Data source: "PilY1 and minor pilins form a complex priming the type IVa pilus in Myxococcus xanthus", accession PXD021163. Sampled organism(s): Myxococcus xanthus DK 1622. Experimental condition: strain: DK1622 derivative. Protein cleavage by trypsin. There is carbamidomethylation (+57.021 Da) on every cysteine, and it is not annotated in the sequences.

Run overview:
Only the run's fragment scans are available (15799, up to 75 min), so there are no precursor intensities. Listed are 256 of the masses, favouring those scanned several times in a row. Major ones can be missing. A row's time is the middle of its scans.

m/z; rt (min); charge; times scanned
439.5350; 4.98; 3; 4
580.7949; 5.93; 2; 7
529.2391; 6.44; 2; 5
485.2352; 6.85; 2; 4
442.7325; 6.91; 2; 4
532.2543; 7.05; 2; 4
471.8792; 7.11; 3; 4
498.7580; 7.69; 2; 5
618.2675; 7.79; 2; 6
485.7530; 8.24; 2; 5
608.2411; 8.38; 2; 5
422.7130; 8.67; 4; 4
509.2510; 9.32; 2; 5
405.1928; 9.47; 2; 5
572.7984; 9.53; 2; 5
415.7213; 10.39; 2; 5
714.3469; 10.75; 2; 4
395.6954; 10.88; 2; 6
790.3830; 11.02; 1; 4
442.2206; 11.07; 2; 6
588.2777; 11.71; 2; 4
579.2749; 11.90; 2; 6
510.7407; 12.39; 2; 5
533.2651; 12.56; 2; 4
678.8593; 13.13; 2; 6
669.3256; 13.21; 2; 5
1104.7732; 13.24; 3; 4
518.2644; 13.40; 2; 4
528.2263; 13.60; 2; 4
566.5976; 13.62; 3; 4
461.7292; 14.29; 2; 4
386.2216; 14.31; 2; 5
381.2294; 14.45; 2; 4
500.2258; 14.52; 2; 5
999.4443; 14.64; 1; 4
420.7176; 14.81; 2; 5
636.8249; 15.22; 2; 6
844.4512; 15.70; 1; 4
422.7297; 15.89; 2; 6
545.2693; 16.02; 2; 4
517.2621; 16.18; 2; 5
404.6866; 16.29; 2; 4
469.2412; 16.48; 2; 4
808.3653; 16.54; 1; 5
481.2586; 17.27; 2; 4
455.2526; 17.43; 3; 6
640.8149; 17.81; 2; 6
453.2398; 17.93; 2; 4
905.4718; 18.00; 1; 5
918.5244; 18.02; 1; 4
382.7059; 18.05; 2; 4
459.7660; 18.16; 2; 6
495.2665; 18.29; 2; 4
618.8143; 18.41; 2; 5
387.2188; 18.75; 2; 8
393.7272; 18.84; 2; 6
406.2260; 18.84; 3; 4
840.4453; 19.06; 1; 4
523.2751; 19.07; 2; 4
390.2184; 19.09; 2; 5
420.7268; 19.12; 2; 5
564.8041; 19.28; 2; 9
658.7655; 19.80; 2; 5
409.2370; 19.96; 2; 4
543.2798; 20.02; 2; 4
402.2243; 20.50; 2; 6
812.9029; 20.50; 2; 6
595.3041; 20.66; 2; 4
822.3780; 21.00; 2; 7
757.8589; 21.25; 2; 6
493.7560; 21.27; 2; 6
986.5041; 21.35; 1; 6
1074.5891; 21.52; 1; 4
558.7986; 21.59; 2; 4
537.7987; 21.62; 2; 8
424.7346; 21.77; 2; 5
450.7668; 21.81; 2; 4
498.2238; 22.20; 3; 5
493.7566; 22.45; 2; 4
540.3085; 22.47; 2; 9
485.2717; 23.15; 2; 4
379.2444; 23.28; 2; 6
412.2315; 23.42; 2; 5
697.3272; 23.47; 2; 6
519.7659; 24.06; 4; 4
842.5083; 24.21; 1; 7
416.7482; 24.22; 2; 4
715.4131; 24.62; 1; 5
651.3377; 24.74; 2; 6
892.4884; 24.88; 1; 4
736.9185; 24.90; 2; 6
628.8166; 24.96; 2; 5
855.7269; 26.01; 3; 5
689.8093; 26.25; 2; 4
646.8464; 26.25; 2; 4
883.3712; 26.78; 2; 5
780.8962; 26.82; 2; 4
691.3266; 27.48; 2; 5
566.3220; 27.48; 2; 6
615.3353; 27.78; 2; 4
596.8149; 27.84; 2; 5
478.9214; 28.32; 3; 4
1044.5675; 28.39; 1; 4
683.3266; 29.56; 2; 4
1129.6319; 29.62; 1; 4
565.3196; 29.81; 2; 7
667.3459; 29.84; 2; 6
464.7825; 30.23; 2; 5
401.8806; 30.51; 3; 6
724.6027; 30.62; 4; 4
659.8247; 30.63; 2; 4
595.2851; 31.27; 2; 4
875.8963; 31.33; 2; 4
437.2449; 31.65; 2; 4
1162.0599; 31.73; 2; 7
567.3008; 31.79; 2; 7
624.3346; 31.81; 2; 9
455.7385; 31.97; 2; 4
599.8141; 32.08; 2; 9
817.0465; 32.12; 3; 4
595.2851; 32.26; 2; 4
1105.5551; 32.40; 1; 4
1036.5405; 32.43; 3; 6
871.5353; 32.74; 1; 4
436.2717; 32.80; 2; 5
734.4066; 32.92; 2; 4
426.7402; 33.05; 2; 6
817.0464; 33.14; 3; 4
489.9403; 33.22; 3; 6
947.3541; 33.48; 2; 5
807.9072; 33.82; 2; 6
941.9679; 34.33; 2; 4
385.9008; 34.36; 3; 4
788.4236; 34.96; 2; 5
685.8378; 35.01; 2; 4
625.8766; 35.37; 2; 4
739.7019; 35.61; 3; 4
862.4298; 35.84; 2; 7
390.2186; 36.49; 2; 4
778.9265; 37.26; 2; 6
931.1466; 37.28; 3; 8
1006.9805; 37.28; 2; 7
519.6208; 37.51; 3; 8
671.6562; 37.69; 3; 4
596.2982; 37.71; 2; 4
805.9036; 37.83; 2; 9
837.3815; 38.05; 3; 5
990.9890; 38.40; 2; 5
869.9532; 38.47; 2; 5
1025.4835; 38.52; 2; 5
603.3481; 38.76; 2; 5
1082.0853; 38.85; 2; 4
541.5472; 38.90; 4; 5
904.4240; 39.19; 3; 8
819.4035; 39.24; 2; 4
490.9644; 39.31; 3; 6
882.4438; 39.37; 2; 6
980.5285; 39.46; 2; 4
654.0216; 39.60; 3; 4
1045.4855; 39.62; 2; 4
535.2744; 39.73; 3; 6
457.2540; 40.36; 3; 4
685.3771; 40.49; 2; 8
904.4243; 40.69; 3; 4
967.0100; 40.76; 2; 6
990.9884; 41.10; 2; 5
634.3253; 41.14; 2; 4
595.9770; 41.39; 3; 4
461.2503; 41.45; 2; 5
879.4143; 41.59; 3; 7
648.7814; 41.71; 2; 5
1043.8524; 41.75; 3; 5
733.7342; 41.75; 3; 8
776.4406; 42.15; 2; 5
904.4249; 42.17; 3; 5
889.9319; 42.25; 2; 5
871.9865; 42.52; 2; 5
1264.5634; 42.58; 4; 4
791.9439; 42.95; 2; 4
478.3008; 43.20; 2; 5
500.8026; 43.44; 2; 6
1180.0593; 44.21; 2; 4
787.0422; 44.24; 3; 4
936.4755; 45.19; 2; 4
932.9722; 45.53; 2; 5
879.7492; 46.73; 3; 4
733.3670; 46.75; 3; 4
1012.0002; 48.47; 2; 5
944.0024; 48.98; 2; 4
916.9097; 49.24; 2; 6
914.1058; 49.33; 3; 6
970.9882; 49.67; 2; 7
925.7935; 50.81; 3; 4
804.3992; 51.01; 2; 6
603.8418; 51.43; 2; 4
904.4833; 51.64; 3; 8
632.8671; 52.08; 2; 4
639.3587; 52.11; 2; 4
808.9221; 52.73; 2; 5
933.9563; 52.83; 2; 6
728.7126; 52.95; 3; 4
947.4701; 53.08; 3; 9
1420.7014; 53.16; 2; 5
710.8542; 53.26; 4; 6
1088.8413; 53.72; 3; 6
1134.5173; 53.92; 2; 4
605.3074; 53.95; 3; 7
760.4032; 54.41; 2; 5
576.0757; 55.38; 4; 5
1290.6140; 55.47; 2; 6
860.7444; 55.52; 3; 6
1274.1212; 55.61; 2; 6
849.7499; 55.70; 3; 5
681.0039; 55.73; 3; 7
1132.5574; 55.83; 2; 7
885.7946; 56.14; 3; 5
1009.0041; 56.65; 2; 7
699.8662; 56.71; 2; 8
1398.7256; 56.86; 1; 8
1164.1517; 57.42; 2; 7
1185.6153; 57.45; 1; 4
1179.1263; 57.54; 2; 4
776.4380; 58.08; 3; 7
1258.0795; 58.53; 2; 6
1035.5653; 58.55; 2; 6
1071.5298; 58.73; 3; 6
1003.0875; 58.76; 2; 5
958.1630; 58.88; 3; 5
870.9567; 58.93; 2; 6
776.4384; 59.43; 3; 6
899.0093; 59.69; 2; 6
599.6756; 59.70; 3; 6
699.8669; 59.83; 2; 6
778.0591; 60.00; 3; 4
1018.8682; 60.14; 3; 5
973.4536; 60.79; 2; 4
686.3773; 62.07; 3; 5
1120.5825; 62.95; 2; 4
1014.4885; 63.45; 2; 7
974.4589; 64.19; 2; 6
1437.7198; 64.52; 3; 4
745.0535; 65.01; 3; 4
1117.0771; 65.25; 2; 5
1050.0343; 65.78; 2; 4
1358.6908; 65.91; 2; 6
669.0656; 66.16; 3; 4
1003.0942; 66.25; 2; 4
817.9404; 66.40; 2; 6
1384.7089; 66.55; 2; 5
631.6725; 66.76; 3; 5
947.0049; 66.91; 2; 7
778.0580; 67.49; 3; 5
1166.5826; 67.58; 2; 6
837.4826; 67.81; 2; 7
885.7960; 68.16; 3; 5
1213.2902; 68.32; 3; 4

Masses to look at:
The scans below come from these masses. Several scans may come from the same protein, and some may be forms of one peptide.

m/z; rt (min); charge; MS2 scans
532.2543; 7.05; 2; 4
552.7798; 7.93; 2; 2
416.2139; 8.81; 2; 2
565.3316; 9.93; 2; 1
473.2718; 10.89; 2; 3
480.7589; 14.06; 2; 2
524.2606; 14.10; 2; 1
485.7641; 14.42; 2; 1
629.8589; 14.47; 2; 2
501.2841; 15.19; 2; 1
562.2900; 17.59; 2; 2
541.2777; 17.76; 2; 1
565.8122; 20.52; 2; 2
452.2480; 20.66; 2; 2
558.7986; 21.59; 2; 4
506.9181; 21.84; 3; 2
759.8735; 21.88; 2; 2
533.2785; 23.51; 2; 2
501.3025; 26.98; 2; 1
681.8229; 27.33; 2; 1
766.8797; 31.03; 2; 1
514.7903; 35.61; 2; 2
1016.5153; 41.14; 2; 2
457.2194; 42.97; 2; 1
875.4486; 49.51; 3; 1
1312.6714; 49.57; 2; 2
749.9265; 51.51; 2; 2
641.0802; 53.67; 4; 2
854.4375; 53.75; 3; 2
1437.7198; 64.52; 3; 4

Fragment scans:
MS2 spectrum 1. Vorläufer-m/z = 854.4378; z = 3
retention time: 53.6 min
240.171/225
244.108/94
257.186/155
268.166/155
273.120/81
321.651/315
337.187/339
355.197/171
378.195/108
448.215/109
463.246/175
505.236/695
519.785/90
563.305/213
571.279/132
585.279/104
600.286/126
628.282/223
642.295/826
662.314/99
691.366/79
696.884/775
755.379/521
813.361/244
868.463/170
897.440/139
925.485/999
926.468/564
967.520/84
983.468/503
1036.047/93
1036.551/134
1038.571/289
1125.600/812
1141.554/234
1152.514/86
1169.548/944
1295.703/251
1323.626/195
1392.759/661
Interpretation: GNTAFHGQIGWPGISLGLLHGGSER [0.99]
From: Outer membrane protein beta-barrel domain-containing protein (MXAN_5716, Q1D0G9)
Fragment ions: 244.108 (internal GW); 268.166 (internal PGI); 273.120 (b3); 321.651 (y6++); 355.197 (internal PGIS); 378.195 (y7++); 448.215 (y4); 463.246 (y9++); 505.236 (y5); 519.785 (y10++); 563.305 (y11++); 585.279 (b11++); 600.286 (a6); 628.282 (b6); 642.295 (y6); 662.314 (b13++); 696.884 (y14++); 755.379 (y7); 813.361 (b8); 868.463 (y8); 925.485 (y9); 967.520 (y19++); 983.468 (b10); 1036.047 (y20++); 1036.551 (y20++ 13C); 1038.571 (y10); 1125.600 (y11); 1141.554 (a11); 1152.514 (b11-NH3); 1169.548 (b11); 1295.703 (y13); 1323.626 (b13); 1392.759 (y14)

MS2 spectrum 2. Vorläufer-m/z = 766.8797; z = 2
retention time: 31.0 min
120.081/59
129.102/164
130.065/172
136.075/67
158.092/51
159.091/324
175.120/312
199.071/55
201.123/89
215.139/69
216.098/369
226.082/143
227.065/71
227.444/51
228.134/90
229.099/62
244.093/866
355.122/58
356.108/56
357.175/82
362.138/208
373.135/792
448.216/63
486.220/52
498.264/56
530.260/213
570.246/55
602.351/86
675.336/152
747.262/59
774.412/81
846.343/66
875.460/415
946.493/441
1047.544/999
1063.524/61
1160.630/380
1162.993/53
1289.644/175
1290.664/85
Interpretation: NEEITATVNLGTDR [0.99]
From: Outer membrane efflux protein (MXAN_4176, Q1D4S2)
Fragment ions: 158.092 (y1-NH3); 175.120 (y1); 201.123 (internal TV); 215.139 (internal IT); 216.098 (a2); 226.082 (b2-H2O); 227.065 (b2-NH3); 228.134 (internal NL); 244.093 (b2); 355.122 (b3-H2O); 356.108 (b3-NH3); 373.135 (b3); 448.216 (y4); 486.220 (b4); 570.246 (b5-NH3); 774.412 (y7); 875.460 (y8); 946.493 (y9); 1047.544 (y10); 1160.630 (y11)

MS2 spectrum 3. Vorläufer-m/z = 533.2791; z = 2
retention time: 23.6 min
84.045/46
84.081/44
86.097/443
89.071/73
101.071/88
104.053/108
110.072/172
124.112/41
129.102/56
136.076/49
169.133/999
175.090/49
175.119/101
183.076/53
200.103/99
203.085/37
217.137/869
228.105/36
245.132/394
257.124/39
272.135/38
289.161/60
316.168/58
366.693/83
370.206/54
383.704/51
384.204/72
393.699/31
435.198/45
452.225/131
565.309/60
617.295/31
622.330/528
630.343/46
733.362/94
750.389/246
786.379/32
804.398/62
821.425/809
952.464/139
Interpretation: LMAQGLYNR [0.99]
From: Outer membrane efflux protein (MXAN_4176, Q1D4S2)
Fragment ions: 84.045 (imm(Q-NH3)); 86.097 (imm(L/I)); 101.071 (imm(Q)); 104.053 (imm(M)); 136.076 (imm(Y)); 175.090 (internal MA-CO); 175.119 (y1); 200.103 (internal AQ); 203.085 (internal MA); 217.137 (a2); 245.132 (b2); 257.124 (internal AQG); 272.135 (y2-NH3); 289.161 (y2); 316.168 (b3); 370.206 (internal AQGL); 435.198 (y3-NH3); 452.225 (y3); 565.309 (y4); 622.330 (y5); 733.362 (y6-NH3); 750.389 (y6); 804.398 (y7-NH3); 821.425 (y7); 952.464 (y8)

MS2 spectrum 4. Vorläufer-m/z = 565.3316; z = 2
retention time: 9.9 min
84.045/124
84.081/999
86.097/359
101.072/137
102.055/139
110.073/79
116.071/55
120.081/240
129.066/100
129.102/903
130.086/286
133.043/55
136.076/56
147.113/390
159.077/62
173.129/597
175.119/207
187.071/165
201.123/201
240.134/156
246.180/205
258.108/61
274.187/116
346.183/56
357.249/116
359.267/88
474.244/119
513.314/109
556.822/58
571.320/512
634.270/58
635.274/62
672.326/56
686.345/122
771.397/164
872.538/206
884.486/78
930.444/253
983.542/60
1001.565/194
Interpretation: KEANTQVLVK [0.99]
From: Type IV pilus secretin PilQ (pilQ, Q1D0B4)
Fragment ions: 84.045 (imm(E-H2O)); 84.081 (imm(K-NH3)); 86.097 (imm(L/I)); 101.072 (imm(Q)); 102.055 (imm(E)); 129.102 (y1-H2O); 130.086 (y1-NH3); 147.113 (y1); 240.134 (b2-H2O); 246.180 (y2); 359.267 (y3); 556.822 (p-NH3++); 672.326 (b6); 771.397 (b7); 884.486 (b8); 983.542 (b9); 1001.565 (y9)

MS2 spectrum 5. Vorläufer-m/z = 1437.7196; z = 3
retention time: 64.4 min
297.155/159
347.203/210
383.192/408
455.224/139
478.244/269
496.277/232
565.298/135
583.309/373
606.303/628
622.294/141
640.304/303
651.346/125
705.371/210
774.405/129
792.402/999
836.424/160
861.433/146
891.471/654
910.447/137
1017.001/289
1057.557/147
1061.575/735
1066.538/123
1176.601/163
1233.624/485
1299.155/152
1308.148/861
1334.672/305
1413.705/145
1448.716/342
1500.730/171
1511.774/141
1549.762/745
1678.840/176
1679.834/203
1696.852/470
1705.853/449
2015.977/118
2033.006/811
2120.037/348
Interpretation: GQPQAGTPVSFTLESPVPGVELSPTEGVTNTGDGIVSVQMTAR [0.90]
Fragment ions: 297.155 (internal PQA); 347.203 (y3); 383.192 (internal PGVE); 455.224 (internal PQAGT); 478.244 (y4); 496.277 (internal PGVEL); 583.309 (internal PGVELS); 606.303 (y5); 622.294 (b7-H2O); 640.304 (b7); 705.371 (y6); 792.402 (y7); 836.424 (b9); 891.471 (y8); 1017.001 (y20++); 1061.575 (y10); 1176.601 (y11); 1233.624 (y12); 1299.155 (y26-H2O++); 1308.148 (y26++); 1334.672 (y13); 1413.705 (b14); 1448.716 (y14); 1500.730 (b15); 1549.762 (y15); 1678.840 (b17-H2O); 1679.834 (b17-NH3); 1696.852 (b17); 1705.853 (y17); 2015.977 (y20-NH3); 2033.006 (y20); 2120.037 (y21)

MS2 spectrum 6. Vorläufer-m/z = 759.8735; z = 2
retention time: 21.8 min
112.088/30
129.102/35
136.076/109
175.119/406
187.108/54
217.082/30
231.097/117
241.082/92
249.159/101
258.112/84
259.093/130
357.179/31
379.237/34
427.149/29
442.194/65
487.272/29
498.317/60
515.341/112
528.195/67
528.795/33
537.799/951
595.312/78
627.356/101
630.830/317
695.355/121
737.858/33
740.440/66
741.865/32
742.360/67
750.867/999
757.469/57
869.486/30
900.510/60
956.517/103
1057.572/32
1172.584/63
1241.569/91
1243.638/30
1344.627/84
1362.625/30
Interpretation: EEADTSELEAIRR [0.99]
From: Outer membrane efflux protein (MXAN_4176, Q1D4S2)
Fragment ions: 112.088 (imm(R-NH3)); 175.119 (y1); 217.082 (internal DT); 231.097 (a2); 241.082 (b2-H2O); 259.093 (b2); 379.237 (y6++); 427.149 (b4-H2O); 487.272 (y8++); 498.317 (y4-NH3); 515.341 (y4); 528.195 (b5-H2O); 528.795 (y9-H2O++); 537.799 (y9++); 595.312 (y10++); 627.356 (y5-NH3); 630.830 (y11++); 695.355 (y12++); 740.440 (y6-NH3); 750.867 (p-H2O++); 757.469 (y6); 869.486 (y7-NH3); 956.517 (y8-NH3); 1057.572 (y9-NH3); 1172.584 (y10-NH3); 1243.638 (y11-NH3); 1344.627 (b12)

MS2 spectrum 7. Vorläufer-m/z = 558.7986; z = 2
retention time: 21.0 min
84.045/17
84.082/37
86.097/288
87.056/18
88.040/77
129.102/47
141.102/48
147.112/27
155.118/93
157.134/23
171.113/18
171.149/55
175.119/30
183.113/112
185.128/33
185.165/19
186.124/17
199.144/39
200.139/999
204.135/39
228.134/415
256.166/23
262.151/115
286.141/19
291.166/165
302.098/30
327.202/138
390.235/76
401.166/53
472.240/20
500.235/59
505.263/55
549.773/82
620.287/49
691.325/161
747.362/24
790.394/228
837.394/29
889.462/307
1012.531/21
Interpretation: NIVVADDVSGK [0.99]
From: Type IV pilus secretin PilQ (pilQ, Q1D0B4)
Fragment ions: 84.082 (imm(K-NH3)); 86.097 (imm(L/I)); 87.056 (a1); 88.040 (imm(D)); 129.102 (y1-H2O); 147.112 (y1); 171.113 (internal VA); 171.149 (internal VV-CO); 186.124 (y2-H2O); 199.144 (internal VV); 200.139 (a2); 204.135 (y2); 228.134 (b2); 286.141 (internal VAD); 291.166 (y3); 302.098 (internal ADD); 327.202 (b3); 390.235 (y4); 401.166 (internal VADD); 505.263 (y5); 620.287 (y6); 691.325 (y7); 790.394 (y8); 889.462 (y9)

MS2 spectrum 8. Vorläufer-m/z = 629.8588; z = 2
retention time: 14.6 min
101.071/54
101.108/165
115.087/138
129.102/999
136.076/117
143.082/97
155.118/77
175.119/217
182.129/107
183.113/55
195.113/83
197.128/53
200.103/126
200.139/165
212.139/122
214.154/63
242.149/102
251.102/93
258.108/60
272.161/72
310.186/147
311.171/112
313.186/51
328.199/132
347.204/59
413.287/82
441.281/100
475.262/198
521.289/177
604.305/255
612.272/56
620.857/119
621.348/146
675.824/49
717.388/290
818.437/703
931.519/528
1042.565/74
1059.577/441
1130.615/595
Interpretation: KAQLTLEQTAR [0.99]
From: Outer membrane efflux protein (MXAN_4176, Q1D4S2)
Fragment ions: 101.071 (imm(Q)); 101.108 (a1); 175.119 (y1); 182.129 (b2-H2O); 183.113 (b2-NH3); 200.103 (internal AQ); 200.139 (b2); 214.154 (internal QL-CO); 242.149 (internal QL); 258.108 (internal EQ); 310.186 (b3-H2O); 311.171 (b3-NH3); 313.186 (internal AQL); 328.199 (b3); 347.204 (y3); 413.287 (a4); 441.281 (b4); 475.262 (y4); 521.289 (y9-H2O++); 604.305 (y5); 620.857 (p-H2O++); 621.348 (p-NH3++); 717.388 (y6); 818.437 (y7); 931.519 (y8); 1059.577 (y9); 1130.615 (y10)

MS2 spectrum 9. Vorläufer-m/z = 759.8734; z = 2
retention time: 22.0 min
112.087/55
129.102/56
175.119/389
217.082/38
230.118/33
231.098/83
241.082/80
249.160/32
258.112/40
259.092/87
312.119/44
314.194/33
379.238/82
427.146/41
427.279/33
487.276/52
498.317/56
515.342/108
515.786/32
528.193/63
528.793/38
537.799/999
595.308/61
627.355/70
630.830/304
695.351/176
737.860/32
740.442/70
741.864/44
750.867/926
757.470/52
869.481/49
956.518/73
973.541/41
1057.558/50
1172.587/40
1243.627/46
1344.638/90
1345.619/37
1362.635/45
Same precursor as scan 6 and at about the same time. Shared peaks include that scan's y4, y6, y6++, y8++, y9++, y10++, y11++ and y12++.
Interpretation: EEADTSELEAIRR [0.99]
From: Outer membrane efflux protein (MXAN_4176, Q1D4S2)
Fragment ions: 112.087 (imm(R-NH3)); 175.119 (y1); 217.082 (internal DT); 231.098 (a2); 241.082 (b2-H2O); 259.092 (b2); 312.119 (b3-H2O); 314.194 (y2-NH3); 379.238 (y6++); 427.146 (b4-H2O); 427.279 (y3-NH3); 487.276 (y8++); 498.317 (y4-NH3); 515.342 (y4); 528.193 (b5-H2O); 528.793 (y9-H2O++); 537.799 (y9++); 595.308 (y10++); 627.355 (y5-NH3); 630.830 (y11++); 695.351 (y12++); 740.442 (y6-NH3); 750.867 (p-H2O++); 757.470 (y6); 869.481 (y7-NH3); 956.518 (y8-NH3); 973.541 (y8); 1057.558 (y9-NH3); 1172.587 (y10-NH3); 1243.627 (y11-NH3); 1344.638 (b12)

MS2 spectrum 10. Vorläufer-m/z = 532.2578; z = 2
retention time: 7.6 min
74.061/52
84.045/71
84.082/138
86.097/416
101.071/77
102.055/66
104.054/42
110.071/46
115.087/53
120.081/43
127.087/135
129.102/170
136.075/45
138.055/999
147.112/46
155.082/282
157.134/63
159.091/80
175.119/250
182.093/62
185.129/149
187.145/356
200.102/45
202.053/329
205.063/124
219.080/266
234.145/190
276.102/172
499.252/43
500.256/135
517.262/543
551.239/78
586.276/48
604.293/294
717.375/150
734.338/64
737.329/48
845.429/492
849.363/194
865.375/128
Interpretation: AM[Oxidation]GALSPGESK [0.99]
From: Outer membrane efflux protein (MXAN_4176, Q1D4S2)
Fragment ions: 84.045 (imm(E-H2O)); 84.082 (imm(K-NH3)); 86.097 (imm(L/I)); 102.055 (imm(E)); 104.054 (imm(M)); 129.102 (y1-H2O); 147.112 (y1); 155.082 (b2-CH4SO); 219.080 (b2); 234.145 (y2); 276.102 (b3); 499.252 (y5-H2O); 500.256 (p-CH4SO++); 517.262 (y5); 586.276 (y6-H2O); 604.293 (y6); 717.375 (y7); 845.429 (y9)

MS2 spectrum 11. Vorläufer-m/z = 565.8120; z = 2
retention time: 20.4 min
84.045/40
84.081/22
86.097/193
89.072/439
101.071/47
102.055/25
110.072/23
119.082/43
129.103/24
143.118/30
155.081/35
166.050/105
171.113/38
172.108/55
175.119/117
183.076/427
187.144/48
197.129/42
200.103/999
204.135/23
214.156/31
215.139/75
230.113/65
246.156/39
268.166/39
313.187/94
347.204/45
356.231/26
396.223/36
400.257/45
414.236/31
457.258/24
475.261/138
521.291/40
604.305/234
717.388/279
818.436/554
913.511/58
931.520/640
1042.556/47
Against scan 8, the neutral mass is about 128.09 Da lighter. Recurring here: scan 8's y1, y3, y4, y5, y6, y7 and y8. Moved by the same mass: scan 8's b3 to 200.103 (b2 here), b4 to 313.187 (b3 here).
Interpretation: AQLTLEQTAR [0.99]
From: Outer membrane efflux protein (MXAN_4176, Q1D4S2)
Fragment ions: 84.045 (imm(E-H2O)); 86.097 (imm(L/I)); 101.071 (imm(Q)); 102.055 (imm(E)); 172.108 (a2); 175.119 (y1); 183.076 (b2-NH3); 187.144 (internal LT-CO); 197.129 (internal LT-H2O); 200.103 (b2); 215.139 (internal LT); 230.113 (internal QT); 246.156 (y2); 313.187 (b3); 347.204 (y3); 396.223 (b4-H2O); 414.236 (b4); 475.261 (y4); 521.291 (y9-H2O++); 604.305 (y5); 717.388 (y6); 818.436 (y7); 913.511 (y8-H2O); 931.520 (y8); 1042.556 (y9-NH3)

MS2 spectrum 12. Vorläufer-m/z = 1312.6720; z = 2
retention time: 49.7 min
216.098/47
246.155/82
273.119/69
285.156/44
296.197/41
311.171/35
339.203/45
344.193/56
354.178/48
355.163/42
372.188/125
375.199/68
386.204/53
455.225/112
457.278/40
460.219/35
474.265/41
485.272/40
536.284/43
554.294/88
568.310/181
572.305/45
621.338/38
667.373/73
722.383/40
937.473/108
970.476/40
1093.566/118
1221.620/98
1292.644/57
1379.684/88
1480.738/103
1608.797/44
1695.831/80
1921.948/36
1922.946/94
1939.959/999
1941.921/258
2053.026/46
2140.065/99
Interpretation: ISQGVSIPFSQTSAQGVNTTFVEAR [0.99]
From: Type IV pilus secretin PilQ (pilQ, Q1D0B4)
Fragment ions: 216.098 (internal SQ); 246.155 (y2); 273.119 (internal SQG); 285.156 (internal QGV); 311.171 (b3-H2O); 372.188 (internal SQGV); 375.199 (y3); 386.204 (b4); 457.278 (a5); 460.219 (internal PFSQ); 474.265 (y4); 485.272 (b5); 554.294 (b6-H2O); 572.305 (b6); 621.338 (y5); 667.373 (b7-H2O); 722.383 (y6); 937.473 (y8); 970.476 (y18++); 1093.566 (y10); 1221.620 (y11); 1292.644 (y12); 1379.684 (y13); 1480.738 (y14); 1608.797 (y15); 1695.831 (y16); 1921.948 (y18-H2O); 1922.946 (y18-NH3); 1939.959 (y18); 2053.026 (y19); 2140.065 (y20)

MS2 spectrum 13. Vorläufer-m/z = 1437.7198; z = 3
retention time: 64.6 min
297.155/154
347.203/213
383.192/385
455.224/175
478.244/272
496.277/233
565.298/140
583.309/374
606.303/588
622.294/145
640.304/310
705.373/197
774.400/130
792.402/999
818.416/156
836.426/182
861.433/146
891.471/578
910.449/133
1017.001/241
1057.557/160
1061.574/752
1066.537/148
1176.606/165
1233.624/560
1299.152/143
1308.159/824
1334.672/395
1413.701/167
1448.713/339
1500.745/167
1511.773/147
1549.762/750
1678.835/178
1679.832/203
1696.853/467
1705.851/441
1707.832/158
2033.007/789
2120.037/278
The same precursor as scan 5 and at about the same time. The peaks in common include that scan's y13, y14, y15, y17, y20, y20++, y21 and y26++.
Interpretation: GQPQAGTPVSFTLESPVPGVELSPTEGVTNTGDGIVSVQMTAR [0.90]
Fragment ions: 297.155 (internal PQA); 347.203 (y3); 383.192 (internal PGVE); 455.224 (internal PQAGT); 478.244 (y4); 496.277 (internal PGVEL); 583.309 (internal PGVELS); 606.303 (y5); 622.294 (b7-H2O); 640.304 (b7); 705.373 (y6); 792.402 (y7); 818.416 (b9-H2O); 836.426 (b9); 891.471 (y8); 1017.001 (y20++); 1061.574 (y10); 1176.606 (y11); 1233.624 (y12); 1299.152 (y26-H2O++); 1308.159 (y26++); 1334.672 (y13); 1413.701 (b14); 1448.713 (y14); 1500.745 (b15); 1549.762 (y15); 1678.835 (b17-H2O); 1679.832 (b17-NH3); 1696.853 (b17); 1705.851 (y17); 2033.007 (y20); 2120.037 (y21)

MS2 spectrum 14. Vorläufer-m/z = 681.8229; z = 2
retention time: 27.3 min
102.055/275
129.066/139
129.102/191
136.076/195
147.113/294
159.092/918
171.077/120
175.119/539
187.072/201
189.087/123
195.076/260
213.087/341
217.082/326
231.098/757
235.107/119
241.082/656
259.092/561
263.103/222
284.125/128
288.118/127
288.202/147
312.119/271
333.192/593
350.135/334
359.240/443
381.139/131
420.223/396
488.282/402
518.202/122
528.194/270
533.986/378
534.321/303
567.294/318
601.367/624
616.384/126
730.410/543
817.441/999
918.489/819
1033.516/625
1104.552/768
Compared with scan 9, the neutral mass is about 156.10 Da lighter. Recurring here: scan 9's b2 and y1. Shifted by that mass: that scan's y4 to 359.240 (y3 here), y6 to 601.367 (y5 here), y8 to 817.441 (y7 here).
Interpretation: EEADTSELEAIR [0.99]
From: Outer membrane efflux protein (MXAN_4176, Q1D4S2)
Fragment ions: 102.055 (a1); 171.077 (internal TS-H2O); 175.119 (y1); 187.072 (internal AD); 189.087 (internal TS); 217.082 (internal DT); 231.098 (a2); 241.082 (b2-H2O); 259.092 (b2); 288.118 (internal ADT); 288.202 (y2); 312.119 (b3-H2O); 359.240 (y3); 488.282 (y4); 528.194 (b5-H2O); 601.367 (y5); 730.410 (y6); 817.441 (y7); 918.489 (y8); 1033.516 (y9); 1104.552 (y10)

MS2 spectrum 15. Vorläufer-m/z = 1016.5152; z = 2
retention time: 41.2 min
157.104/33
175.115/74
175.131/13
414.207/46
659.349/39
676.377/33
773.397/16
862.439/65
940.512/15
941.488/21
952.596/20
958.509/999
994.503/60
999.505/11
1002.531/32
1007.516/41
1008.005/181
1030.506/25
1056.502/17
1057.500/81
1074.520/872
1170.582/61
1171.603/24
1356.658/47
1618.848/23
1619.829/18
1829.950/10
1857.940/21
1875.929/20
Interpretation: RQEFTTVPDPANPGSFIR [0.90]
From: Outer membrane efflux protein (MXAN_4176, Q1D4S2)
Fragment ions: 414.207 (b3); 659.349 (y6-NH3); 676.377 (y6); 773.397 (y7-NH3); 862.439 (b7); 940.512 (y9-H2O); 941.488 (b8-H2O); 958.509 (y9); 1007.516 (p-H2O++); 1008.005 (p-NH3++); 1056.502 (b9-H2O); 1057.500 (b9-NH3); 1074.520 (b9); 1170.582 (y11); 1356.658 (b12); 1618.848 (y15); 1857.940 (b17); 1875.929 (y17)

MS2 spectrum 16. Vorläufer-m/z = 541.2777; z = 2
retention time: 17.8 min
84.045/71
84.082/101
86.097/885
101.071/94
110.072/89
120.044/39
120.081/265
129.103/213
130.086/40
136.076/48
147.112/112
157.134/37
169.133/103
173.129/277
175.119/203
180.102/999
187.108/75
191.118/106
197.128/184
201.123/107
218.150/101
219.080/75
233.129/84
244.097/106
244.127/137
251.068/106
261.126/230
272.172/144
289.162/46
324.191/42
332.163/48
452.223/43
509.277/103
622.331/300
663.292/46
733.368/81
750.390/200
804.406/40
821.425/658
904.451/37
Against scan 3, this peptide measures about 16.00 Da heavier. The peaks in common include that scan's y1, y2, y3, y5, y6 and y7. Shifted by that mass: scan 3's b2 to 261.126, b3 to 332.163.
Interpretation: LM[Oxidation]AQGLYNR [0.99]
From: Outer membrane efflux protein (MXAN_4176, Q1D4S2)
Fragment ions: 84.045 (imm(Q-NH3)); 86.097 (imm(L/I)); 101.071 (imm(Q)); 136.076 (imm(Y)); 175.119 (y1); 197.128 (b2-CH4SO); 219.080 (internal M[Oxidation]A); 233.129 (a2); 261.126 (b2); 289.162 (y2); 332.163 (b3); 452.223 (y3); 509.277 (p-CH4SO++); 622.331 (y5); 733.368 (y6-NH3); 750.390 (y6); 804.406 (y7-NH3); 821.425 (y7)

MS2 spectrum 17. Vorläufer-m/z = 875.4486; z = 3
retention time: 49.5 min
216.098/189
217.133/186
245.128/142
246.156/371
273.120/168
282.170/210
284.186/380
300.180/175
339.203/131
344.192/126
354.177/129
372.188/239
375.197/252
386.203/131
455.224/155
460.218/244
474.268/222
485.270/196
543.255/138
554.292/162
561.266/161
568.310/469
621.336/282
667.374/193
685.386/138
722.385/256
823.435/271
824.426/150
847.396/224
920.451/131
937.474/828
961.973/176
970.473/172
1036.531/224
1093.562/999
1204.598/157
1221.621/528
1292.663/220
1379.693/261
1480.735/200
The same neutral mass as scan 12, at another charge and at about the same time. Shared peaks include that scan's y6, y8, y10, y11, y12, y13, y14 and y18++.
Interpretation: ISQGVSIPFSQTSAQGVNTTFVEAR [0.99]
From: Type IV pilus secretin PilQ (pilQ, Q1D0B4)
Fragment ions: 216.098 (internal SQ); 217.133 (internal PF-CO); 245.128 (internal PF); 246.156 (y2); 273.120 (internal SQG); 372.188 (internal SQGV); 375.197 (y3); 386.203 (b4); 460.218 (internal PFSQ); 474.268 (y4); 485.270 (b5); 554.292 (b6-H2O); 561.266 (internal PFSQT); 621.336 (y5); 667.374 (b7-H2O); 685.386 (b7); 722.385 (y6); 823.435 (y7); 920.451 (y8-NH3); 937.474 (y8); 961.973 (y18-NH3++); 970.473 (y18++); 1036.531 (y9); 1093.562 (y10); 1204.598 (y11-NH3); 1221.621 (y11); 1292.663 (y12); 1379.693 (y13); 1480.735 (y14)

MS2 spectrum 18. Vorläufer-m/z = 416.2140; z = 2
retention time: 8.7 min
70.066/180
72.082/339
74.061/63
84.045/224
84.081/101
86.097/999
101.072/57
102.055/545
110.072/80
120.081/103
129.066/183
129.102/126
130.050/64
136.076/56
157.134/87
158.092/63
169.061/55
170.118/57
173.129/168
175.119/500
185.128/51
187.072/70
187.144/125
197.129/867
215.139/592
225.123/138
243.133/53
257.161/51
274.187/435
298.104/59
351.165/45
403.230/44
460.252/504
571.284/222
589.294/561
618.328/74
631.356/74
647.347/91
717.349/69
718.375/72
Interpretation: EIEGEVR [0.99]
From: Outer membrane efflux protein (MXAN_4176, Q1D4S2)
Fragment ions: 72.082 (imm(V)); 84.045 (imm(E-H2O)); 86.097 (imm(L/I)); 102.055 (a1); 158.092 (y1-NH3); 169.061 (internal EG-H2O); 175.119 (y1); 187.072 (internal EG); 215.139 (a2); 225.123 (b2-H2O); 243.133 (b2); 257.161 (y2-NH3); 274.187 (y2); 403.230 (y3); 460.252 (y4); 571.284 (y5-H2O); 589.294 (y5)

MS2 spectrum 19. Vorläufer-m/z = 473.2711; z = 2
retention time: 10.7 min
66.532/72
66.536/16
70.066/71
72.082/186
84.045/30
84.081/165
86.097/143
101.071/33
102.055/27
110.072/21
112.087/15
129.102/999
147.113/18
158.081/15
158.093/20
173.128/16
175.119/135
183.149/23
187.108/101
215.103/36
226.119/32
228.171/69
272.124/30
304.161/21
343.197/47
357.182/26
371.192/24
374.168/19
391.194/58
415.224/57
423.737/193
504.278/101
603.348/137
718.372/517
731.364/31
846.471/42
Interpretation: VKDVLSER [0.99]
From: Type IV pilus secretin PilQ (pilQ, Q1D0B4)
Fragment ions: 72.082 (imm(V)); 84.045 (imm(E-H2O)); 84.081 (imm(K-NH3)); 86.097 (imm(L/I)); 102.055 (imm(E)); 112.087 (imm(R-NH3)); 158.093 (y1-NH3); 175.119 (y1); 187.108 (internal DV-CO); 215.103 (internal DV); 228.171 (b2); 304.161 (y2); 343.197 (b3); 374.168 (y3-NH3); 391.194 (y3); 415.224 (y7-NH3++); 423.737 (y7++); 504.278 (y4); 603.348 (y5); 718.372 (y6); 846.471 (y7)

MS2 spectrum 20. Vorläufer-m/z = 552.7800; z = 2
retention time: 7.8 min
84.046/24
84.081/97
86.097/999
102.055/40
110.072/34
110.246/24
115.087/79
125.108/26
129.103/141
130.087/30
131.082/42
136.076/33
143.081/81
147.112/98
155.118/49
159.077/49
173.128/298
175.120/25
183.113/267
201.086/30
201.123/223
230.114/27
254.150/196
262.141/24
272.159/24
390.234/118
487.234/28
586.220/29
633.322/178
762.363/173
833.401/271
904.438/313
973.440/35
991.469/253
Interpretation: LSAAENEGSVK [0.99]
From: Type IV pilus secretin PilQ (pilQ, Q1D0B4)
Fragment ions: 84.046 (imm(E-H2O)); 84.081 (imm(K-NH3)); 86.097 (imm(L/I)); 102.055 (imm(E)); 115.087 (internal AA-CO); 129.103 (y1-H2O); 130.087 (y1-NH3); 131.082 (internal SA-CO); 143.081 (internal AA); 147.112 (y1); 159.077 (internal SA); 173.128 (a2); 183.113 (b2-H2O); 201.086 (internal AE); 201.123 (b2); 230.114 (internal SAA); 254.150 (b3-H2O); 272.159 (b3); 390.234 (y4); 487.234 (y10-H2O++); 633.322 (y6); 762.363 (y7); 833.401 (y8); 904.438 (y9); 991.469 (y10)

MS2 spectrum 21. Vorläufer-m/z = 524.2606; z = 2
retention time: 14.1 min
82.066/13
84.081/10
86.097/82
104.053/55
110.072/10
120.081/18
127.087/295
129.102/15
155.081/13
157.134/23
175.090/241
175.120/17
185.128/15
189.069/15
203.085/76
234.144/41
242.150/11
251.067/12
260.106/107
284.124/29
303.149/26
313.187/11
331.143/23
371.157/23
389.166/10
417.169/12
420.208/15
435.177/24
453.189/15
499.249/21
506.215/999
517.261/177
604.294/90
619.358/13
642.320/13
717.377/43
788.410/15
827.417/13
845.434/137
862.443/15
Against scan 10, the neutral mass is about 15.99 Da lighter. The peaks in common include scan 10's y2, y5, y6, y7 and y9. Moved by the same mass: scan 10's b2 to 203.085, b3 to 260.106.
Interpretation: AMGALSPGESK [0.99]
From: Outer membrane efflux protein (MXAN_4176, Q1D4S2)
Fragment ions: 84.081 (imm(K-NH3)); 86.097 (imm(L/I)); 104.053 (imm(M)); 127.087 (internal PG-CO); 129.102 (y1-H2O); 155.081 (internal PG); 157.134 (internal AL-CO); 175.090 (a2); 185.128 (internal AL); 189.069 (internal MG); 203.085 (b2); 234.144 (y2); 242.150 (internal GAL); 260.106 (b3); 284.124 (internal PGE); 303.149 (a4); 331.143 (b4); 371.157 (internal SPGE); 420.208 (y4); 499.249 (y5-H2O); 517.261 (y5); 604.294 (y6); 717.377 (y7); 788.410 (y8); 827.417 (y9-H2O); 845.434 (y9)

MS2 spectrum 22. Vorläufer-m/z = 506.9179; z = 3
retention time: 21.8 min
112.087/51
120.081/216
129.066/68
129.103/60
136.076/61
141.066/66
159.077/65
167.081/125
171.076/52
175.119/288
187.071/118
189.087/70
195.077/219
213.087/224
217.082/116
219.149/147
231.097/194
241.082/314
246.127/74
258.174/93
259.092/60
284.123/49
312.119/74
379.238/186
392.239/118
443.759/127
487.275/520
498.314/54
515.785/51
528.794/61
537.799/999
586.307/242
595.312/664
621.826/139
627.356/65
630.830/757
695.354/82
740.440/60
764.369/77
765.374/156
Same neutral mass as scan 9, in a different charge state and at about the same time. Recurring here: that scan's b2, y1, y6++, y8++, y9++, y10++, y11++ and y12++.
Interpretation: EEADTSELEAIRR [0.99]
From: Outer membrane efflux protein (MXAN_4176, Q1D4S2)
Fragment ions: 112.087 (imm(R-NH3)); 159.077 (internal AD-CO); 171.076 (internal TS-H2O); 175.119 (y1); 187.071 (internal AD); 189.087 (internal TS); 217.082 (internal DT); 231.097 (a2); 241.082 (b2-H2O); 258.174 (y4++); 259.092 (b2); 312.119 (b3-H2O); 379.238 (y6++); 443.759 (y7++); 487.275 (y8++); 498.314 (y4-NH3); 528.794 (y9-H2O++); 537.799 (y9++); 586.307 (y10-H2O++); 595.312 (y10++); 621.826 (y11-H2O++); 627.356 (y5-NH3); 630.830 (y11++); 695.354 (y12++); 740.440 (y6-NH3)

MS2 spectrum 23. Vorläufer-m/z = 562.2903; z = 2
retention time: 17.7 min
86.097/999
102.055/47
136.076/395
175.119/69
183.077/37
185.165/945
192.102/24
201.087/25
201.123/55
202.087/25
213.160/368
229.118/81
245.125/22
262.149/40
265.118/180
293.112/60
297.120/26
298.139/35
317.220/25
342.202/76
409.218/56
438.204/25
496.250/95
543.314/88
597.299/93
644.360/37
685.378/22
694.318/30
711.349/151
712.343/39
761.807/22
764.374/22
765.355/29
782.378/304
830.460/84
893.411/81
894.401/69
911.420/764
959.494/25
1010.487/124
Interpretation: IVEANTSFSR [0.99]
From: Type IV pilus secretin PilQ (pilQ, Q1D0B4)
Fragment ions: 86.097 (imm(L/I)); 102.055 (imm(E)); 175.119 (y1); 183.077 (internal EA-H2O); 185.165 (a2); 201.087 (internal EA); 201.123 (internal VE-CO); 213.160 (b2); 229.118 (internal VE); 245.125 (y2-NH3); 262.149 (y2); 342.202 (b3); 409.218 (y3); 496.250 (y4); 597.299 (y5); 694.318 (y6-NH3); 711.349 (y6); 764.374 (y7-H2O); 765.355 (y7-NH3); 782.378 (y7); 893.411 (y8-H2O); 894.401 (y8-NH3); 911.420 (y8); 1010.487 (y9)

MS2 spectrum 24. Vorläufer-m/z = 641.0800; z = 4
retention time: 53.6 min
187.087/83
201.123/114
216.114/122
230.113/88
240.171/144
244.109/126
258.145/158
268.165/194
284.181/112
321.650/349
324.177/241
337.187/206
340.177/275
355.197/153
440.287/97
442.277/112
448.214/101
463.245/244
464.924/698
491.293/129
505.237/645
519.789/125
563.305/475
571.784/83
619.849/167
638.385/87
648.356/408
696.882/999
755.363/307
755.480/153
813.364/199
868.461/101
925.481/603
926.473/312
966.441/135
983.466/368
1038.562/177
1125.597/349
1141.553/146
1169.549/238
Same neutral mass as scan 1, in a different charge state and at about the same time. Recurring here: scan 1's y8, y9, y9++, y10, y10++, y11, y11++ and y14++.
Interpretation: GNTAFHGQIGWPGISLGLLHGGSER [0.99]
From: Outer membrane protein beta-barrel domain-containing protein (MXAN_5716, Q1D0G9)
Fragment ions: 201.123 (internal IS); 216.114 (internal GW-CO); 244.109 (internal GW); 258.145 (internal GIS); 268.165 (internal PGI); 321.650 (y6++); 355.197 (internal PGIS); 448.214 (y4); 463.245 (y9++); 464.924 (y14+++); 505.237 (y5); 519.789 (y10++); 563.305 (y11++); 619.849 (y12++); 648.356 (y13++); 696.882 (y14++); 813.364 (b8); 868.461 (y8); 925.481 (y9); 966.441 (b10-NH3); 983.466 (b10); 1038.562 (y10); 1125.597 (y11); 1141.553 (a11); 1169.549 (b11)

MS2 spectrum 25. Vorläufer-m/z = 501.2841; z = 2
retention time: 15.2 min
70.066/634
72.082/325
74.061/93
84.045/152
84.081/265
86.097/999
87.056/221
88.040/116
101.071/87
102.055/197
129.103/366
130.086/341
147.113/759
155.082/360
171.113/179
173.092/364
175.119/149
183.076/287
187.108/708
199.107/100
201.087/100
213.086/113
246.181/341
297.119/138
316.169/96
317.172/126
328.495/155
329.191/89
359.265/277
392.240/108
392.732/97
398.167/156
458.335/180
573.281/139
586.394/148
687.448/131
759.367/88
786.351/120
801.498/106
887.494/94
Against scan 4, the neutral mass is about 128.09 Da lighter. Recurring here: that scan's y1, y2 and y3.
Interpretation: EANTQVLVK [0.99]
From: Type IV pilus secretin PilQ (pilQ, Q1D0B4)
Fragment ions: 72.082 (imm(V)); 74.061 (imm(T)); 84.045 (imm(E-H2O)); 84.081 (imm(K-NH3)); 86.097 (imm(L/I)); 87.056 (imm(N)); 101.071 (imm(Q)); 102.055 (a1); 129.103 (y1-H2O); 130.086 (y1-NH3); 147.113 (y1); 173.092 (a2); 183.076 (b2-H2O); 201.087 (b2); 246.181 (y2); 297.119 (b3-H2O); 359.265 (y3); 392.240 (y7-H2O++); 392.732 (y7-NH3++); 398.167 (b4-H2O); 458.335 (y4); 586.394 (y5); 687.448 (y6)

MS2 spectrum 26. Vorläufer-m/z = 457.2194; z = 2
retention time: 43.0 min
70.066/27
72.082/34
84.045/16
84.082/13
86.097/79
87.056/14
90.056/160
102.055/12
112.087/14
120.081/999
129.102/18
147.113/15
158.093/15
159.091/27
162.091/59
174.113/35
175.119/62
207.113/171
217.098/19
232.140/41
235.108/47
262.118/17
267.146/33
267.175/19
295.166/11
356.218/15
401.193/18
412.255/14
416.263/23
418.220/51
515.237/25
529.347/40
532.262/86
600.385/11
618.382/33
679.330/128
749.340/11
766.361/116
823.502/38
Interpretation: FSFNWGR [0.99]
From: Outer membrane protein beta-barrel domain-containing protein (MXAN_5716, Q1D0G9)
Fragment ions: 87.056 (imm(N)); 112.087 (imm(R-NH3)); 120.081 (imm(F)); 158.093 (y1-NH3); 159.091 (imm(W)); 175.119 (y1); 207.113 (a2); 217.098 (b2-H2O); 232.140 (y2); 235.108 (b2); 262.118 (internal FN); 401.193 (y3-NH3); 418.220 (y3); 515.237 (y4-NH3); 532.262 (y4); 679.330 (y5); 749.340 (y6-NH3); 766.361 (y6)

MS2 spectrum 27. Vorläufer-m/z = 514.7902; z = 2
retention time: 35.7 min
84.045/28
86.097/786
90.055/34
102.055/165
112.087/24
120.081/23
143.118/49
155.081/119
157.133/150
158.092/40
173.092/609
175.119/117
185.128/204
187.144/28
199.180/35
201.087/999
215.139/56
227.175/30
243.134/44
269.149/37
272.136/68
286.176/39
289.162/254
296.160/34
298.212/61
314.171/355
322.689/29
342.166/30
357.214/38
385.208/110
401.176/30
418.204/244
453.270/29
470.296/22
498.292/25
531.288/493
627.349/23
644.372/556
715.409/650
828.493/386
Interpretation: AELALLENR [0.99]
From: Outer membrane efflux protein (MXAN_4176, Q1D4S2)
Fragment ions: 84.045 (imm(E-H2O)); 86.097 (imm(L/I)); 102.055 (imm(E)); 112.087 (imm(R-NH3)); 157.133 (internal LA-CO); 158.092 (y1-NH3); 173.092 (a2); 175.119 (y1); 185.128 (internal LA); 199.180 (internal LL-CO); 201.087 (b2); 215.139 (internal EL-CO); 227.175 (internal LL); 243.134 (internal EL); 272.136 (y2-NH3); 286.176 (a3); 289.162 (y2); 296.160 (b3-H2O); 298.212 (internal LAL); 314.171 (b3); 322.689 (y5++); 357.214 (a4); 385.208 (b4); 401.176 (y3-NH3); 418.204 (y3); 470.296 (a5); 498.292 (b5); 531.288 (y4); 627.349 (y5-NH3); 644.372 (y5); 715.409 (y6); 828.493 (y7)

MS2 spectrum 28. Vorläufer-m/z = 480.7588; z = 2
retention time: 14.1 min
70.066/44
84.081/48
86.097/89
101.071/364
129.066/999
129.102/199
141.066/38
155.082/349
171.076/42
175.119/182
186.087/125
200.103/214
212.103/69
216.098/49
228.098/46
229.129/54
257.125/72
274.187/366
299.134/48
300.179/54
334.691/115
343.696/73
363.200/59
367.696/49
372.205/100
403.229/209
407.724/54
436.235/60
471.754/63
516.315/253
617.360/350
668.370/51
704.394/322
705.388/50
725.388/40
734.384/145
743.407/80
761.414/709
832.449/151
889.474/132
Interpretation: AGAGSTLEVR [0.99]
From: Outer membrane efflux protein (MXAN_4176, Q1D4S2)
Fragment ions: 86.097 (imm(L/I)); 101.071 (a2); 129.066 (b2); 175.119 (y1); 186.087 (internal GAG); 200.103 (b3); 216.098 (internal AGS); 229.129 (a4); 257.125 (b4); 274.187 (y2); 300.179 (y5-H2O++); 343.696 (y6-H2O++); 372.205 (y7-H2O++); 403.229 (y3); 407.724 (y8-H2O++); 436.235 (y9-H2O++); 471.754 (p-H2O++); 516.315 (y4); 617.360 (y5); 704.394 (y6); 743.407 (y7-H2O); 761.414 (y7); 832.449 (y8); 889.474 (y9)

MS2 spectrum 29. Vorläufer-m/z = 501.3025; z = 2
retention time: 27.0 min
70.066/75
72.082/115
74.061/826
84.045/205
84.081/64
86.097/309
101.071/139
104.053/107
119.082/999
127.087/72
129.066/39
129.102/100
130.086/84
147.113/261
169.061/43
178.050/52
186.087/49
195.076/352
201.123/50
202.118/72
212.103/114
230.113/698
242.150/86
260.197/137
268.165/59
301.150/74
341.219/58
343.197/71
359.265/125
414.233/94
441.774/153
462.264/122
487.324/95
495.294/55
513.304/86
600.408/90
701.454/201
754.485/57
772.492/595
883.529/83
Interpretation: TQATLQVLK [0.99]
From: Outer membrane efflux protein (MXAN_4176, Q1D4S2)
Fragment ions: 72.082 (imm(V)); 74.061 (a1); 84.045 (imm(Q-NH3)); 84.081 (imm(K-NH3)); 86.097 (imm(L/I)); 101.071 (imm(Q)); 129.102 (y1-H2O); 130.086 (y1-NH3); 147.113 (y1); 202.118 (a2); 212.103 (b2-H2O); 230.113 (b2); 242.150 (internal LQ); 260.197 (y2); 301.150 (b3); 341.219 (internal LQV); 343.197 (internal TLQ); 359.265 (y3); 414.233 (internal QATL); 441.774 (y8-H2O++); 487.324 (y4); 600.408 (y5); 701.454 (y6); 754.485 (y7-H2O); 772.492 (y7); 883.529 (y8-NH3)

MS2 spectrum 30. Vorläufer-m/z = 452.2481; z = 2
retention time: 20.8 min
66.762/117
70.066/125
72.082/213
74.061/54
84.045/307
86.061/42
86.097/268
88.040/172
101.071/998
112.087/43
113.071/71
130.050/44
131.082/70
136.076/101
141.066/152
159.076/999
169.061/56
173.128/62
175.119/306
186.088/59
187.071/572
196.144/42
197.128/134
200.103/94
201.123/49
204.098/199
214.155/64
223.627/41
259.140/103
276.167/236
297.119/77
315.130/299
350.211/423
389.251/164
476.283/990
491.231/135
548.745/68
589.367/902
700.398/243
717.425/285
Interpretation: DAQLSLTR [0.99]
From: Outer membrane efflux protein (MXAN_4176, Q1D4S2)
Fragment ions: 74.061 (imm(T)); 84.045 (imm(Q-NH3)); 86.097 (imm(L/I)); 88.040 (a1); 101.071 (imm(Q)); 112.087 (imm(R-NH3)); 159.076 (a2); 169.061 (b2-H2O); 173.128 (internal LS-CO); 175.119 (y1); 187.071 (b2); 200.103 (internal AQ); 201.123 (internal LS); 259.140 (y2-NH3); 276.167 (y2); 297.119 (b3-H2O); 315.130 (b3); 350.211 (y6-H2O++); 389.251 (y3); 476.283 (y4); 589.367 (y5); 700.398 (y6-NH3); 717.425 (y6)

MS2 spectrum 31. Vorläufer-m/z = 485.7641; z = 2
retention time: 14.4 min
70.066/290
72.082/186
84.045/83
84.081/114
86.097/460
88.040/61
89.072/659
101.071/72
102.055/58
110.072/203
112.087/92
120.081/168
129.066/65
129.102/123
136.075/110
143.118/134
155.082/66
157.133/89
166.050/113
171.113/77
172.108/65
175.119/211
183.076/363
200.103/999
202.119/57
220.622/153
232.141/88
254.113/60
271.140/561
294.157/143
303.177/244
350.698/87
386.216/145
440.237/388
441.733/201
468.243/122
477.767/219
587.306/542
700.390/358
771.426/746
Interpretation: AQALFHAGR [0.99]
From: Outer membrane efflux protein (MXAN_4176, Q1D4S2)
Fragment ions: 84.045 (imm(Q-NH3)); 86.097 (imm(L/I)); 101.071 (imm(Q)); 110.072 (imm(H)); 112.087 (imm(R-NH3)); 120.081 (imm(F)); 129.066 (internal AG); 172.108 (a2); 175.119 (y1); 183.076 (b2-NH3); 200.103 (b2); 220.622 (y4++); 232.141 (y2); 254.113 (b3-NH3); 271.140 (b3); 294.157 (y5++); 303.177 (y3); 350.698 (y6++); 386.216 (y7++); 440.237 (y4); 441.733 (y8-NH3++); 587.306 (y5); 700.390 (y6); 771.426 (y7)

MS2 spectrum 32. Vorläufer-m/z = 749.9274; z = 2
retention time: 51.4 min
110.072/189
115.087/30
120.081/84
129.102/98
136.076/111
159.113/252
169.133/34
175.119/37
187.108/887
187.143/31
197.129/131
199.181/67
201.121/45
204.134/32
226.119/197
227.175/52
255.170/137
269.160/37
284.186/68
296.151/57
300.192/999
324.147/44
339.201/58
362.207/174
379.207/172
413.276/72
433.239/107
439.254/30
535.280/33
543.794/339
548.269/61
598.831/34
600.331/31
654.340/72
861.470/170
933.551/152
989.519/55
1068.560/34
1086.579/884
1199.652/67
Interpretation: SVLLPQLSLDASAGK [0.50]; else SVLLPQISLDASAGK [0.50]
From: Outer membrane efflux protein (MXAN_4176, Q1D4S2)
Fragment ions (best match): 129.102 (y1-H2O); 159.113 (a2); 187.108 (b2); 199.181 (internal LL-CO); 201.121 (internal LS); 204.134 (y2); 226.119 (internal PQ); 227.175 (internal LL); 300.192 (b3); 339.201 (internal LPQ); 362.207 (y4); 413.276 (b4); 433.239 (y5); 535.280 (y11-NH3++); 543.794 (y11++); 548.269 (y6); 600.331 (y12++); 861.470 (y9); 989.519 (y10); 1068.560 (y11-H2O); 1086.579 (y11); 1199.652 (y12)

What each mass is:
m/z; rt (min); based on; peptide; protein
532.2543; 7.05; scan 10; AM[Oxidation]GALSPGESK; Outer membrane efflux protein (Q1D4S2)
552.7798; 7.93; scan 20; LSAAENEGSVK; pilQ
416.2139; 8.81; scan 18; EIEGEVR; Outer membrane efflux protein (Q1D4S2)
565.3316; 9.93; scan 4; KEANTQVLVK; pilQ
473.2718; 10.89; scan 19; VKDVLSER; pilQ
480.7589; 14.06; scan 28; AGAGSTLEVR; Outer membrane efflux protein (Q1D4S2)
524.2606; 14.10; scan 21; AMGALSPGESK; Outer membrane efflux protein (Q1D4S2)
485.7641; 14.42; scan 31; AQALFHAGR; Outer membrane efflux protein (Q1D4S2)
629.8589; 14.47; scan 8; KAQLTLEQTAR; Outer membrane efflux protein (Q1D4S2)
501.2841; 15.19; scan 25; EANTQVLVK; pilQ
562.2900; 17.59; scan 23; IVEANTSFSR; pilQ
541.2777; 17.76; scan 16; LM[Oxidation]AQGLYNR; Outer membrane efflux protein (Q1D4S2)
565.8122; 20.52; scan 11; AQLTLEQTAR; Outer membrane efflux protein (Q1D4S2)
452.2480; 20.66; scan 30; DAQLSLTR; Outer membrane efflux protein (Q1D4S2)
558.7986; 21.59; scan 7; NIVVADDVSGK; pilQ
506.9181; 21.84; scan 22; EEADTSELEAIRR; Outer membrane efflux protein (Q1D4S2)
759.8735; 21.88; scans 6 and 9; EEADTSELEAIRR; Outer membrane efflux protein (Q1D4S2)
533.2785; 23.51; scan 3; LMAQGLYNR; Outer membrane efflux protein (Q1D4S2)
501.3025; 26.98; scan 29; TQATLQVLK; Outer membrane efflux protein (Q1D4S2)
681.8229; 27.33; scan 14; EEADTSELEAIR; Outer membrane efflux protein (Q1D4S2)
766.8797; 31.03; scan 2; NEEITATVNLGTDR; Outer membrane efflux protein (Q1D4S2)
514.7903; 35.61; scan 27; AELALLENR; Outer membrane efflux protein (Q1D4S2)
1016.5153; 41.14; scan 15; RQEFTTVPDPANPGSFIR; Outer membrane efflux protein (Q1D4S2)
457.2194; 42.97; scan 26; FSFNWGR; Outer membrane protein beta-barrel domain-containing protein (Q1D0G9)
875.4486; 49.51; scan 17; ISQGVSIPFSQTSAQGVNTTFVEAR; pilQ
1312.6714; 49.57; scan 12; ISQGVSIPFSQTSAQGVNTTFVEAR; pilQ
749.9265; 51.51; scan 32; SVLLPQLSLDASAGK (I or L uncertain); Outer membrane efflux protein (Q1D4S2)
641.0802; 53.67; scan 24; GNTAFHGQIGWPGISLGLLHGGSER; Outer membrane protein beta-barrel domain-containing protein (Q1D0G9)
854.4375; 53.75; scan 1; GNTAFHGQIGWPGISLGLLHGGSER; Outer membrane protein beta-barrel domain-containing protein (Q1D0G9)
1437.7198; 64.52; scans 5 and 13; GQPQAGTPVSFTLESPVPGVELSPTEGVTNTGDGIVSVQMTAR; -

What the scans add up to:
- Scans 1, 24 and 26: 2 peptides of Outer membrane protein beta-barrel domain-containing protein (MXAN_5716, Q1D0G9). These scans cover residues 62-86 and 93-99 of its 236 residues.
- Scans 2, 3, 6, 8, 9, 10, 11, 14, 15, 16, 18, 21, 22, 27, 28, 29, 30, 31 and 32: 15 peptides of Outer membrane efflux protein (MXAN_4176, Q1D4S2). These scans cover residues 55-69, 75-92, 140-152, 159-167, 180-188, 192-205, 291-299, 346-363, 399-425 and 438-448 of its 448 residues.
- Scans 4, 7, 12, 17, 19, 20, 23 and 25: 7 peptides of Type IV pilus secretin PilQ (pilQ, Q1D0B4). These scans cover residues 505-515, 594-601, 645-654, 734-744, 761-785 and 827-836 of its 901 residues.